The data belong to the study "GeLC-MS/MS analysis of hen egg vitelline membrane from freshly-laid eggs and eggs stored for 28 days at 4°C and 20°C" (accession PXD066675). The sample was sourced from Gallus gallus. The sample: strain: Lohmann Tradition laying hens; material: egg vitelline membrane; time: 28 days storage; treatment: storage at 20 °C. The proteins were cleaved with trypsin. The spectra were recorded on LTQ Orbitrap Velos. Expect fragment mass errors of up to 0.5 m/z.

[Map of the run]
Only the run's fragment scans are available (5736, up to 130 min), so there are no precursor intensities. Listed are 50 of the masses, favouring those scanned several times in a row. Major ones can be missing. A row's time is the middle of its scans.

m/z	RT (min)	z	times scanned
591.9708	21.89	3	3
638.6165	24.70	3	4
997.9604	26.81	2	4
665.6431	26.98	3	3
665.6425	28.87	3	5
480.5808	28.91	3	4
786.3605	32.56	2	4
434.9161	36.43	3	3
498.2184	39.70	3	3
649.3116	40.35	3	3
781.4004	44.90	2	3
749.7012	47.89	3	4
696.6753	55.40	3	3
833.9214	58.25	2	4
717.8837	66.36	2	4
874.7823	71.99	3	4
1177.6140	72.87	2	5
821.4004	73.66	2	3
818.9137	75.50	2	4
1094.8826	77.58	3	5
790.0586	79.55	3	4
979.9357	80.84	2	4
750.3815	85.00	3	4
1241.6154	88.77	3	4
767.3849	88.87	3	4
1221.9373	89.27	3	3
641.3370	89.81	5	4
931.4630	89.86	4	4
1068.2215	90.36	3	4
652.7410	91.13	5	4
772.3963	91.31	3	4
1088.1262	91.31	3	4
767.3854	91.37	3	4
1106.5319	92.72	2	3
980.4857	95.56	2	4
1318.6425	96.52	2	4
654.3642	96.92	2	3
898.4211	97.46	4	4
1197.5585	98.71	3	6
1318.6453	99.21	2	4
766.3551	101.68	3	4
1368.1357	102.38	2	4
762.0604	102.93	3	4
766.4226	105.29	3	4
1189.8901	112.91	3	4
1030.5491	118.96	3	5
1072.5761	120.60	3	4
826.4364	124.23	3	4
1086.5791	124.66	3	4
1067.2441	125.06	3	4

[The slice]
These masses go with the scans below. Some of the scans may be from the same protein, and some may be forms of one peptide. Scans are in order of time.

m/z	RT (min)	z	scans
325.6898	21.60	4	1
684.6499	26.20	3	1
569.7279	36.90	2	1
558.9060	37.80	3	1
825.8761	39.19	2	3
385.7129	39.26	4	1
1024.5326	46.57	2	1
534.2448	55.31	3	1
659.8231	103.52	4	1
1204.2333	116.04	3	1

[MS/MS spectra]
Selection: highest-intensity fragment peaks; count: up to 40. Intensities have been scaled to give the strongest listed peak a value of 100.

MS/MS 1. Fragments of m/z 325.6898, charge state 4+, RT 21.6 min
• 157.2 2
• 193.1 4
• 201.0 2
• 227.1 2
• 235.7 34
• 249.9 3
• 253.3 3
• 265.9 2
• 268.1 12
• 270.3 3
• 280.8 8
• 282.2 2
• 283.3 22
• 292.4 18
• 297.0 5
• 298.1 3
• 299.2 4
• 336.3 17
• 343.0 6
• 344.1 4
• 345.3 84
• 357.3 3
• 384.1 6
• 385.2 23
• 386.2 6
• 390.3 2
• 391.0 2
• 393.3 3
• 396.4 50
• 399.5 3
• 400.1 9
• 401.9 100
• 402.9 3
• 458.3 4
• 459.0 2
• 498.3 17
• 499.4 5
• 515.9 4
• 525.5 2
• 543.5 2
Peptide: IRDLLERQEK
ID confidence: 0.99
From: Ovotransferrin (P02789)
Peak identities:
• 157.2 2 (none)
• 193.1 4 (none)
• 201.0 2 (none)
• 227.1 2 (none)
• 235.7 34 (none)
• 249.9 3 (none)
• 253.3 3 (none)
• 265.9 2 (none)
• 268.1 12 (y6+++)
• 270.3 3 (none)
• 280.8 8 (y4++)
• 282.2 2 (none)
• 283.3 22 (none)
• 292.4 18 (none)
• 297.0 5 (none)
• 298.1 3 (none)
• 299.2 4 (none)
• 336.3 17 (y5-H2O++ or b8-H2O+++)
• 343.0 6 (none)
• 344.1 4 (none)
• 345.3 84 (y5++)
• 357.3 3 (a3+)
• 384.1 6 (none)
• 385.2 23 (b3+)
• 386.2 6 (none)
• 390.3 2 (none)
• 391.0 2 (none)
• 393.3 3 (none)
• 396.4 50 (y9+++)
• 399.5 3 (none)
• 400.1 9 (none)
• 401.9 100 (y6++)
• 402.9 3 (none)
• 458.3 4 (y7++)
• 459.0 2 (none)
• 498.3 17 (b4+)
• 499.4 5 (b4+ M+1)
• 515.9 4 (y8++)
• 525.5 2 (none)
• 543.5 2 (none)

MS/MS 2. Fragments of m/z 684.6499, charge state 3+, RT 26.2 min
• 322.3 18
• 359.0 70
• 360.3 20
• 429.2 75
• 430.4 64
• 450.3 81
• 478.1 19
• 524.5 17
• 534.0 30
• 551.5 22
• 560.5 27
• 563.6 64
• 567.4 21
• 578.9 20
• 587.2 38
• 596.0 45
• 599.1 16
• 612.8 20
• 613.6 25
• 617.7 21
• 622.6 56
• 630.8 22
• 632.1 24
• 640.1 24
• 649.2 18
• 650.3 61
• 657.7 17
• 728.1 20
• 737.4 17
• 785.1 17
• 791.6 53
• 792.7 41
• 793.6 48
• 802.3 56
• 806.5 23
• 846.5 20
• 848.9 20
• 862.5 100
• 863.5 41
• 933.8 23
Peptide: SEKSQGGGDD[+57.0215]TAANNIQFR
ID confidence: 0.20
Close rivals: SEK[+57.0215]SQGGGDDTAANNIQFR - 0.20; SE[+57.0215]KSQGGGDDTAANNIQFR - 0.15; SEKSQGGGD[+57.0215]DTAANNIQFR - 0.10
The doubt is over which residue is modified.
From: Vitelline membrane outer layer protein 1 (VMO1, P41366), if the peptide is right
Peak identities under the best match:
• 322.3 18 (y2+)
• 359.0 70 (none)
• 360.3 20 (none)
• 429.2 75 (none)
• 430.4 64 (none)
• 450.3 81 (y3+)
• 478.1 19 (none)
• 524.5 17 (none)
• 534.0 30 (none)
• 551.5 22 (b11-H2O++)
• 560.5 27 (b5+ or b11++)
• 563.6 64 (y4+)
• 567.4 21 (none)
• 578.9 20 (none)
• 587.2 38 (none)
• 596.0 45 (b12++)
• 599.1 16 (none)
• 612.8 20 (none)
• 613.6 25 (none)
• 617.7 21 (none)
• 622.6 56 (b13-H2O++)
• 630.8 22 (none)
• 632.1 24 (none)
• 640.1 24 (none)
• 649.2 18 (none)
• 650.3 61 (none)
• 657.7 17 (none)
• 728.1 20 (none)
• 737.4 17 (none)
• 785.1 17 (none)
• 791.6 53 (y6+)
• 792.7 41 (none)
• 793.6 48 (none)
• 802.3 56 (b16++)
• 806.5 23 (none)
• 846.5 20 (b9+)
• 848.9 20 (none)
• 862.5 100 (y7+)
• 863.5 41 (y7+ M+1)
• 933.8 23 (y8+)

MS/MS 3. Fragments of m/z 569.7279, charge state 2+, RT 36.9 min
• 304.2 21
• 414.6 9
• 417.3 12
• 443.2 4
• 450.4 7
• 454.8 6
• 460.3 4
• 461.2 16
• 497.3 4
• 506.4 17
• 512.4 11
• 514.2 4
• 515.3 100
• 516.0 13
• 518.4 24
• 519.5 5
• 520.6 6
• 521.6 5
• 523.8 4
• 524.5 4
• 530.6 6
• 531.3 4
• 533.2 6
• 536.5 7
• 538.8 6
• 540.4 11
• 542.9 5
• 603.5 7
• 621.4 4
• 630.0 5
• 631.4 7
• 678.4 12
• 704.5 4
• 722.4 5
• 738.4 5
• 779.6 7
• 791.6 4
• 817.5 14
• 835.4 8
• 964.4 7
Peptide: C[+39.9949]SETC[+57.0215]TIER
ID confidence: 0.70
From: Mucin-5AC (A0A8V1A049), if the peptide is right
Peak identities:
• 304.2 21 (y2+)
• 414.6 9 (none)
• 417.3 12 (y3+)
• 443.2 4 (b4-H2O+)
• 450.4 7 (none)
• 454.8 6 (y7++)
• 460.3 4 (none)
• 461.2 16 (b4+)
• 497.3 4 (none)
• 506.4 17 (none)
• 512.4 11 (none)
• 514.2 4 (none)
• 515.3 100 (none)
• 516.0 13 (none)
• 518.4 24 (y4+)
• 519.5 5 (y4+ M+1)
• 520.6 6 (none)
• 521.6 5 (none)
• 523.8 4 (none)
• 524.5 4 (none)
• 530.6 6 (none)
• 531.3 4 (none)
• 533.2 6 (none)
• 536.5 7 (none)
• 538.8 6 (none)
• 540.4 11 (none)
• 542.9 5 (none)
• 603.5 7 (none)
• 621.4 4 (none)
• 630.0 5 (none)
• 631.4 7 (none)
• 678.4 12 (y5+)
• 704.5 4 (none)
• 722.4 5 (b6+)
• 738.4 5 (none)
• 779.6 7 (none)
• 791.6 4 (none)
• 817.5 14 (none)
• 835.4 8 (b7+)
• 964.4 7 (b8+)

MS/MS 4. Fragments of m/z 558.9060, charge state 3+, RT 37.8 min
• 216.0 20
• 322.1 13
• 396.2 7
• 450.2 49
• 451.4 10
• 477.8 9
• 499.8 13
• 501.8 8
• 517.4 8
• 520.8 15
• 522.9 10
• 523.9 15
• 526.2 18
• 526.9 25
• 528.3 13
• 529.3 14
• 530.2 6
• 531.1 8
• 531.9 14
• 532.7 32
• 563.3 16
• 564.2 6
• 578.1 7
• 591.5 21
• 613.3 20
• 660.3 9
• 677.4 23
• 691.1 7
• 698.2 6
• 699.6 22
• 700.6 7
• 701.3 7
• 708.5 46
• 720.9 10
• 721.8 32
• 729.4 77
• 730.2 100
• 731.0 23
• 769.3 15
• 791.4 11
Peptide: SQGGGDDTAANNIQFR and an aluminium ion in place of three protons (+23.958 Da), position not fixed by the fragments
ID confidence: 0.90
From: Vitelline membrane outer layer protein 1 (VMO1, P41366)
Peak identities:
• 216.0 20 (b2+)
• 322.1 13 (y2+)
• 396.2 7 (y6++)
• 450.2 49 (y3+)
• 451.4 10 (y3+ M+1)
• 477.8 9 (none)
• 499.8 13 (b11++)
• 501.8 8 (none)
• 517.4 8 (none)
• 520.8 15 (none)
• 522.9 10 (none)
• 523.9 15 (none)
• 526.2 18 (b6+)
• 526.9 25 (none)
• 528.3 13 (none)
• 529.3 14 (none)
• 530.2 6 (none)
• 531.1 8 (none)
• 531.9 14 (none)
• 532.7 32 (none)
• 563.3 16 (y4+)
• 564.2 6 (y4+ M+1)
• 578.1 7 (none)
• 591.5 21 (none)
• 613.3 20 (b13++)
• 660.3 9 (none)
• 677.4 23 (y5+ or b14++)
• 691.1 7 (none)
• 698.2 6 (none)
• 699.6 22 (none)
• 700.6 7 (none)
• 701.3 7 (none)
• 708.5 46 (none)
• 720.9 10 (none)
• 721.8 32 (none)
• 729.4 77 (none)
• 730.2 100 (y14++)
• 731.0 23 (none)
• 769.3 15 (none)
• 791.4 11 (y6+)

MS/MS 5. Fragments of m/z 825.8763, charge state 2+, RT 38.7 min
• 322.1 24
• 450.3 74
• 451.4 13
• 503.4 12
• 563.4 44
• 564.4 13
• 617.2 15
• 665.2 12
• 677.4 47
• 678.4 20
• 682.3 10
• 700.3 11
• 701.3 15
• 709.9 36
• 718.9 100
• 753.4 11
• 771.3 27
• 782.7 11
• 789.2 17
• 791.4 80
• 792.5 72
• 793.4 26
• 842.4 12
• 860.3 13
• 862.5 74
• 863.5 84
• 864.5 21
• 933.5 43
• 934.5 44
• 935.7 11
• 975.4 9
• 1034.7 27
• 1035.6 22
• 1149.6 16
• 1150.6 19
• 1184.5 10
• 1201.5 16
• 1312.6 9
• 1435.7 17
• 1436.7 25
Compared with scan 4, this peptide measures about 23.96 Da lighter. Shared peaks include that scan's y2+, y3+, y4+ and y6+.
Peptide: SQGGGDDTAANNIQFR
ID confidence: 0.99
From: Vitelline membrane outer layer protein 1 (VMO1, P41366)
Peak identities:
• 322.1 24 (y2+)
• 450.3 74 (y3+)
• 451.4 13 (y3+ M+1)
• 503.4 12 (none)
• 563.4 44 (y4+)
• 564.4 13 (y4+ M+1)
• 617.2 15 (b7+)
• 665.2 12 (none)
• 677.4 47 (y5+)
• 678.4 20 (y5+ M+1)
• 682.3 10 (none)
• 700.3 11 (b8-H2O+)
• 701.3 15 (b8-NH3+)
• 709.9 36 (none)
• 718.9 100 (none)
• 753.4 11 (none)
• 771.3 27 (b9-H2O+)
• 782.7 11 (y15++)
• 789.2 17 (b9+)
• 791.4 80 (y6+)
• 792.5 72 (none)
• 793.4 26 (none)
• 842.4 12 (b10-H2O+)
• 860.3 13 (b10+)
• 862.5 74 (y7+)
• 863.5 84 (none)
• 864.5 21 (none)
• 933.5 43 (y8+)
• 934.5 44 (none)
• 935.7 11 (none)
• 975.4 9 (none)
• 1034.7 27 (y9+)
• 1035.6 22 (y9+ M+1)
• 1149.6 16 (y10+)
• 1150.6 19 (none)
• 1184.5 10 (b13-NH3+)
• 1201.5 16 (b13+)
• 1312.6 9 (b14-NH3+)
• 1435.7 17 (y14+)
• 1436.7 25 (none)

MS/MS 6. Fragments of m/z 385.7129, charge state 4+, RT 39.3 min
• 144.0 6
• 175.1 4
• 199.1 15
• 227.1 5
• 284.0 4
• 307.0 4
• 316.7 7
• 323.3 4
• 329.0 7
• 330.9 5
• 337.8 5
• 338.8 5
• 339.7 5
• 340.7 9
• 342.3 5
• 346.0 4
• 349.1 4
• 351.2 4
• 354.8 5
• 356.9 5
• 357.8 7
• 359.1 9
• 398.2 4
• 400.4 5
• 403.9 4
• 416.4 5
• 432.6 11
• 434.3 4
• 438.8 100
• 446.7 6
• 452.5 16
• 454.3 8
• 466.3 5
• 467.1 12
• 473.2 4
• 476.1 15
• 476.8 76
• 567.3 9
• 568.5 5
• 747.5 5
Peptide: ILDRC[+57.0215]DSILIHGK
ID confidence: 0.95
From: Sodium/potassium-transporting ATPase subunit alpha-1 (ATP1A1, P09572)
Peak identities:
• 144.0 6 (none)
• 175.1 4 (none)
• 199.1 15 (a2+)
• 227.1 5 (b2+)
• 284.0 4 (none)
• 307.0 4 (none)
• 316.7 7 (none)
• 323.3 4 (none)
• 329.0 7 (none)
• 330.9 5 (none)
• 337.8 5 (none)
• 338.8 5 (none)
• 339.7 5 (none)
• 340.7 9 (y6++)
• 342.3 5 (b3+)
• 346.0 4 (none)
• 349.1 4 (none)
• 351.2 4 (none)
• 354.8 5 (none)
• 356.9 5 (none)
• 357.8 7 (none)
• 359.1 9 (none)
• 398.2 4 (none)
• 400.4 5 (none)
• 403.9 4 (none)
• 416.4 5 (none)
• 432.6 11 (y8-H2O++ or y11-H2O+++)
• 434.3 4 (none)
• 438.8 100 (y11+++)
• 446.7 6 (none)
• 452.5 16 (none)
• 454.3 8 (y4+)
• 466.3 5 (none)
• 467.1 12 (none)
• 473.2 4 (none)
• 476.1 15 (none)
• 476.8 76 (none)
• 567.3 9 (y5+)
• 568.5 5 (none)
• 747.5 5 (none)

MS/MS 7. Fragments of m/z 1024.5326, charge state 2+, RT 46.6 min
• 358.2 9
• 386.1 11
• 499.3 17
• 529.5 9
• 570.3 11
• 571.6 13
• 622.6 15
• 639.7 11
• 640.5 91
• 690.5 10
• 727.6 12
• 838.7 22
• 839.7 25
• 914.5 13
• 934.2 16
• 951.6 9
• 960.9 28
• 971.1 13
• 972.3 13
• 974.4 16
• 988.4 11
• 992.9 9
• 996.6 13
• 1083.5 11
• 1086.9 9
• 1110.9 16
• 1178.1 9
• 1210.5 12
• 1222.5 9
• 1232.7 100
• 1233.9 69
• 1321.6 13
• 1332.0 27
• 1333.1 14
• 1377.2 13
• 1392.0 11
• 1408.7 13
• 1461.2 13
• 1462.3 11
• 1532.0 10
Peptide: EC[+57.0215]NLAEVPTHAVVVRPEK
ID confidence: 0.99
From: Ovotransferrin (P02789)
Peak identities:
• 358.2 9 (none)
• 386.1 11 (b3-H2O+)
• 499.3 17 (b4-H2O+)
• 529.5 9 (y4+)
• 570.3 11 (b5-H2O+)
• 571.6 13 (none)
• 622.6 15 (none)
• 639.7 11 (none)
• 640.5 91 (none)
• 690.5 10 (none)
• 727.6 12 (y6+)
• 838.7 22 (b15++)
• 839.7 25 (none)
• 914.5 13 (none)
• 934.2 16 (none)
• 951.6 9 (none)
• 960.9 28 (none)
• 971.1 13 (none)
• 972.3 13 (none)
• 974.4 16 (none)
• 988.4 11 (none)
• 992.9 9 (none)
• 996.6 13 (b9-H2O+)
• 1083.5 11 (none)
• 1086.9 9 (none)
• 1110.9 16 (none)
• 1178.1 9 (none)
• 1210.5 12 (none)
• 1222.5 9 (b11+)
• 1232.7 100 (y11+)
• 1233.9 69 (none)
• 1321.6 13 (b12+)
• 1332.0 27 (y12+)
• 1333.1 14 (y12+ M+1)
• 1377.2 13 (none)
• 1392.0 11 (none)
• 1408.7 13 (none)
• 1461.2 13 (y13+)
• 1462.3 11 (y13+ M+1)
• 1532.0 10 (y14+)

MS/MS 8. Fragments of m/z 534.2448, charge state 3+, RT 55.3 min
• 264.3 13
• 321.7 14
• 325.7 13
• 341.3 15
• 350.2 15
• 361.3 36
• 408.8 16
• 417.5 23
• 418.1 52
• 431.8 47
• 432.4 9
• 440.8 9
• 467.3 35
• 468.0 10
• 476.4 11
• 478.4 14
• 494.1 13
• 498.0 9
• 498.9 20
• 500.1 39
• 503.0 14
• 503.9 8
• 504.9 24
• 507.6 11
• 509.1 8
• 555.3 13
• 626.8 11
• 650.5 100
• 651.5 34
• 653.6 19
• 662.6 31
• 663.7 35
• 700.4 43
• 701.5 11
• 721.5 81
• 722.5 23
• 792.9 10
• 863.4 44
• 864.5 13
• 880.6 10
Peptide: QFC[+57.0215]HSGYAN[+0.9840]GFALK
ID confidence: 0.45
From: Vitelline membrane outer layer protein 1 (VMO1, P41366), if the peptide is right
Peak identities:
• 264.3 13 (none)
• 321.7 14 (none)
• 325.7 13 (none)
• 341.3 15 (none)
• 350.2 15 (none)
• 361.3 36 (y7++)
• 408.8 16 (none)
• 417.5 23 (none)
• 418.1 52 (b3-H2O+)
• 431.8 47 (b7-H2O++)
• 432.4 9 (none)
• 440.8 9 (b7++)
• 467.3 35 (b8-H2O++)
• 468.0 10 (none)
• 476.4 11 (b8++)
• 478.4 14 (y4+)
• 494.1 13 (none)
• 498.0 9 (none)
• 498.9 20 (none)
• 500.1 39 (none)
• 503.0 14 (none)
• 503.9 8 (none)
• 504.9 24 (none)
• 507.6 11 (none)
• 509.1 8 (none)
• 555.3 13 (b4-H2O+)
• 626.8 11 (b11-H2O++)
• 650.5 100 (y6+)
• 651.5 34 (y6+ M+1)
• 653.6 19 (none)
• 662.6 31 (none)
• 663.7 35 (y12++)
• 700.4 43 (b6-NH3+)
• 701.5 11 (b6-NH3+ M+1)
• 721.5 81 (y7+)
• 722.5 23 (y7+ M+1)
• 792.9 10 (none)
• 863.4 44 (none)
• 864.5 13 (none)
• 880.6 10 (none)

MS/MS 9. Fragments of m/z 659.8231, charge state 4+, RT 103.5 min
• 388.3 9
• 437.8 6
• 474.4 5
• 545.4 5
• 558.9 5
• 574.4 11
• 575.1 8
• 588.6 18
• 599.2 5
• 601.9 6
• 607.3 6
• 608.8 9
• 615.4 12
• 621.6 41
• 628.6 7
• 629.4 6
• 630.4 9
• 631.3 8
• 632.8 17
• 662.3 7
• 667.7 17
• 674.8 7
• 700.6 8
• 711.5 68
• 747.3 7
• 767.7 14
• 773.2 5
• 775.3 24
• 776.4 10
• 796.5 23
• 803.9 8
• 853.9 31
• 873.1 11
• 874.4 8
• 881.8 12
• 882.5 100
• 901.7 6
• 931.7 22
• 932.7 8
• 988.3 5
Peptide: C[+57.0215]SDEAVLVGDGLSWGRFGPWSK[+57.0215]R
ID confidence: 0.35
From: Vitelline membrane outer layer protein 1 (VMO1, P41366), if the peptide is right
Peak identities:
• 388.3 9 (b7++)
• 437.8 6 (none)
• 474.4 5 (none)
• 545.4 5 (none)
• 558.9 5 (none)
• 574.4 11 (y9++)
• 575.1 8 (none)
• 588.6 18 (y15+++)
• 599.2 5 (none)
• 601.9 6 (none)
• 607.3 6 (none)
• 608.8 9 (b12++)
• 615.4 12 (y4-H2O+)
• 621.6 41 (y16+++)
• 628.6 7 (none)
• 629.4 6 (none)
• 630.4 9 (none)
• 631.3 8 (none)
• 632.8 17 (none)
• 662.3 7 (b6+)
• 667.7 17 (y10++)
• 674.8 7 (none)
• 700.6 8 (none)
• 711.5 68 (none)
• 747.3 7 (none)
• 767.7 14 (y12++)
• 773.2 5 (none)
• 775.3 24 (b7+)
• 776.4 10 (b7+ M+1)
• 796.5 23 (none)
• 803.9 8 (none)
• 853.9 31 (y14++)
• 873.1 11 (y15-H2O++)
• 874.4 8 (b8+)
• 881.8 12 (y15++)
• 882.5 100 (none)
• 901.7 6 (none)
• 931.7 22 (y16++)
• 932.7 8 (none)
• 988.3 5 (y17++)

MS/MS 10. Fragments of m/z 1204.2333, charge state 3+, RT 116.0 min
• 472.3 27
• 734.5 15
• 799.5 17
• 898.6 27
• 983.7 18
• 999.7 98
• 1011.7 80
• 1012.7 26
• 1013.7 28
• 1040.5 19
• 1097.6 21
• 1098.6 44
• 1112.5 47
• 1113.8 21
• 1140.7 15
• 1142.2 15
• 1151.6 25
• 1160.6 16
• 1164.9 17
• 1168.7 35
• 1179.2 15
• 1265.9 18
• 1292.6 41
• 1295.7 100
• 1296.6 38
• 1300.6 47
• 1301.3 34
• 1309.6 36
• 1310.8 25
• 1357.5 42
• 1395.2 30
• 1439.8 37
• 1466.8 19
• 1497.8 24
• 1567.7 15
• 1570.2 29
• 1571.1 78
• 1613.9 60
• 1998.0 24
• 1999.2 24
Peptide: VLGFC[+57.0215]HLALPDDQFPEGFQFDTDEVNFPVEK
ID confidence: 0.90
From: Sodium/potassium-transporting ATPase subunit alpha-1 (ATP1A1, P09572)
Peak identities:
• 472.3 27 (y4+)
• 734.5 15 (none)
• 799.5 17 (a7+)
• 898.6 27 (b8+)
• 983.7 18 (a9+)
• 999.7 98 (y17++)
• 1011.7 80 (b9+)
• 1012.7 26 (b9+ M+1)
• 1013.7 28 (b18-H2O++)
• 1040.5 19 (none)
• 1097.6 21 (none)
• 1098.6 44 (none)
• 1112.5 47 (none)
• 1113.8 21 (none)
• 1140.7 15 (none)
• 1142.2 15 (none)
• 1151.6 25 (none)
• 1160.6 16 (none)
• 1164.9 17 (none)
• 1168.7 35 (none)
• 1179.2 15 (none)
• 1265.9 18 (none)
• 1292.6 41 (y11+)
• 1295.7 100 (none)
• 1296.6 38 (none)
• 1300.6 47 (y22++)
• 1301.3 34 (none)
• 1309.6 36 (none)
• 1310.8 25 (none)
• 1357.5 42 (y23++)
• 1395.2 30 (none)
• 1439.8 37 (y12+ or b25++)
• 1466.8 19 (b13+)
• 1497.8 24 (none)
• 1567.7 15 (y13+)
• 1570.2 29 (b27++)
• 1571.1 78 (none)
• 1613.9 60 (b14+)
• 1998.0 24 (y17+)
• 1999.2 24 (y17+ M+1)

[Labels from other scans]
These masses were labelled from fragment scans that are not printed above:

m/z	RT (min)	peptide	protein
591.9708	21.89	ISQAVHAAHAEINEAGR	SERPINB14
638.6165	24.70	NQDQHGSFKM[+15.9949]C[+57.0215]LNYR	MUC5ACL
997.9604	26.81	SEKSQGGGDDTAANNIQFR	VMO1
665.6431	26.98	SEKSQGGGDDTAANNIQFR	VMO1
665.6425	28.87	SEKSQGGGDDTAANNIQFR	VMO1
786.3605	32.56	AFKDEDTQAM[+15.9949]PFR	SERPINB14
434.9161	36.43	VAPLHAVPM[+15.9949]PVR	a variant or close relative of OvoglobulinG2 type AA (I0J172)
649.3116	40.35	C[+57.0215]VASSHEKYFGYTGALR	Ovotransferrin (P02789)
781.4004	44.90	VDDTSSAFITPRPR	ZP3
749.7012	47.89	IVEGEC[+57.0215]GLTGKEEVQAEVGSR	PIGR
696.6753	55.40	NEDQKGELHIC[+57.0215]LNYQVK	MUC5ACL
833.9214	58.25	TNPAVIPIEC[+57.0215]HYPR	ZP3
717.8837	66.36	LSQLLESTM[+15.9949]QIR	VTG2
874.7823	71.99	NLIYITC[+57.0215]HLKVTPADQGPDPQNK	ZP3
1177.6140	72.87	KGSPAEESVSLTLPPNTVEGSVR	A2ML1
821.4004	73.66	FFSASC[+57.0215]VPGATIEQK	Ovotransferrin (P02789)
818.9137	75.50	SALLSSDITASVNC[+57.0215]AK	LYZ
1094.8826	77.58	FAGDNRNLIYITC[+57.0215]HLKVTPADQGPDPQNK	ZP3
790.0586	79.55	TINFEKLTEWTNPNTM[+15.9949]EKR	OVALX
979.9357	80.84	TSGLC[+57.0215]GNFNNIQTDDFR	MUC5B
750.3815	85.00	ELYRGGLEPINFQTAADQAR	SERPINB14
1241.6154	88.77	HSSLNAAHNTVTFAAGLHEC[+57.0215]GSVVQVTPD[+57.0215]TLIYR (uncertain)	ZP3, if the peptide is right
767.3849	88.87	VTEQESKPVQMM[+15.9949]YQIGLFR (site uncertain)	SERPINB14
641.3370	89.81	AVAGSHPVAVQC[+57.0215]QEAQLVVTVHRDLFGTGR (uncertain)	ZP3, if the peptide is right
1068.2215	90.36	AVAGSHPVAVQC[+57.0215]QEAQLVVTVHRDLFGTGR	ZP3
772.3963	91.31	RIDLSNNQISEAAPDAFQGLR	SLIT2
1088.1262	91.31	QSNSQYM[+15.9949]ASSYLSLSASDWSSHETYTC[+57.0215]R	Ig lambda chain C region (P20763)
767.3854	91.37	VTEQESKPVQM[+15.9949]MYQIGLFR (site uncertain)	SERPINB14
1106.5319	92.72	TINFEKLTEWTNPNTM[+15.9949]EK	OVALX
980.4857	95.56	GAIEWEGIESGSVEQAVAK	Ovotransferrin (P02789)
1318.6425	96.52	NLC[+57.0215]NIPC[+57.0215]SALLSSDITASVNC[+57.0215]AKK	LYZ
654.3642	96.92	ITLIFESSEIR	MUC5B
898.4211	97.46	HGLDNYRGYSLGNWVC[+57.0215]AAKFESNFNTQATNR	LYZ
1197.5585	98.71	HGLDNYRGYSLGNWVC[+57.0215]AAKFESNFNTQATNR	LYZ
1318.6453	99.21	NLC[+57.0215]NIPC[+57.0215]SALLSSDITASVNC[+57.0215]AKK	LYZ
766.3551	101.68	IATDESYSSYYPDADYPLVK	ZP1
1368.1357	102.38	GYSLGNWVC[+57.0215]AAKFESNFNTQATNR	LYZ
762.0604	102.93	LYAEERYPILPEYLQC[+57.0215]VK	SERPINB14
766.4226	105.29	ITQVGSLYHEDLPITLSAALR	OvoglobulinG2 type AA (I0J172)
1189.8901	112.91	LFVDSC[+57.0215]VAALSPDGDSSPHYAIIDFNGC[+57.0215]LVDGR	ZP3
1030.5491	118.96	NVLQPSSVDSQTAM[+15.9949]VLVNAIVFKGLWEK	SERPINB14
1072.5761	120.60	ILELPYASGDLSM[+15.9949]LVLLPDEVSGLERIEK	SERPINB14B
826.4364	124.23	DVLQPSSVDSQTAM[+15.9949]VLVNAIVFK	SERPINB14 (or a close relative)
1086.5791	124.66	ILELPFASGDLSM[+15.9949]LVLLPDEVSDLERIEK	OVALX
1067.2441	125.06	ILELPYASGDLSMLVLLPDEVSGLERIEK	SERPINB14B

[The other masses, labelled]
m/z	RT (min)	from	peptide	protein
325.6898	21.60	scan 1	IRDLLERQEK	Ovotransferrin (P02789)
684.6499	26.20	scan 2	SEKSQGGGDD[+57.0215]TAANNIQFR (only a guess)	VMO1, if the peptide is right
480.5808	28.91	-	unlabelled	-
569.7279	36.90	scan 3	C[+39.9949]SETC[+57.0215]TIER (uncertain)	Mucin-5AC (A0A8V1A049), if the peptide is right
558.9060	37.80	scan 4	SQGGGDDTAANNIQFR + an aluminium ion in place of three protons (+23.958 Da) (site open)	VMO1
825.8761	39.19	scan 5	SQGGGDDTAANNIQFR	VMO1
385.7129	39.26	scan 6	ILDRC[+57.0215]DSILIHGK	ATP1A1
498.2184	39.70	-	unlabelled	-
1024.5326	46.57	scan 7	EC[+57.0215]NLAEVPTHAVVVRPEK	Ovotransferrin (P02789)
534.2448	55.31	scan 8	QFC[+57.0215]HSGYAN[+0.9840]GFALK (only a guess)	VMO1, if the peptide is right
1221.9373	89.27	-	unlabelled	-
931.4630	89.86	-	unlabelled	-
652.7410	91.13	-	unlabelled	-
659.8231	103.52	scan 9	C[+57.0215]SDEAVLVGDGLSWGRFGPWSK[+57.0215]R (only a guess)	VMO1, if the peptide is right
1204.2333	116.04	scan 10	VLGFC[+57.0215]HLALPDDQFPEGFQFDTDEVNFPVEK	ATP1A1

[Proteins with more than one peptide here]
- Scans 1 and 7: 2 peptides of Ovotransferrin (P02789). These scans cover residues 602-619 and 623-632 of its 705 residues.
- Scans 6 and 10: 2 peptides of Sodium/potassium-transporting ATPase subunit alpha-1 (ATP1A1, P09572). These scans cover residues 512-524 and 550-580 of its 1021 residues.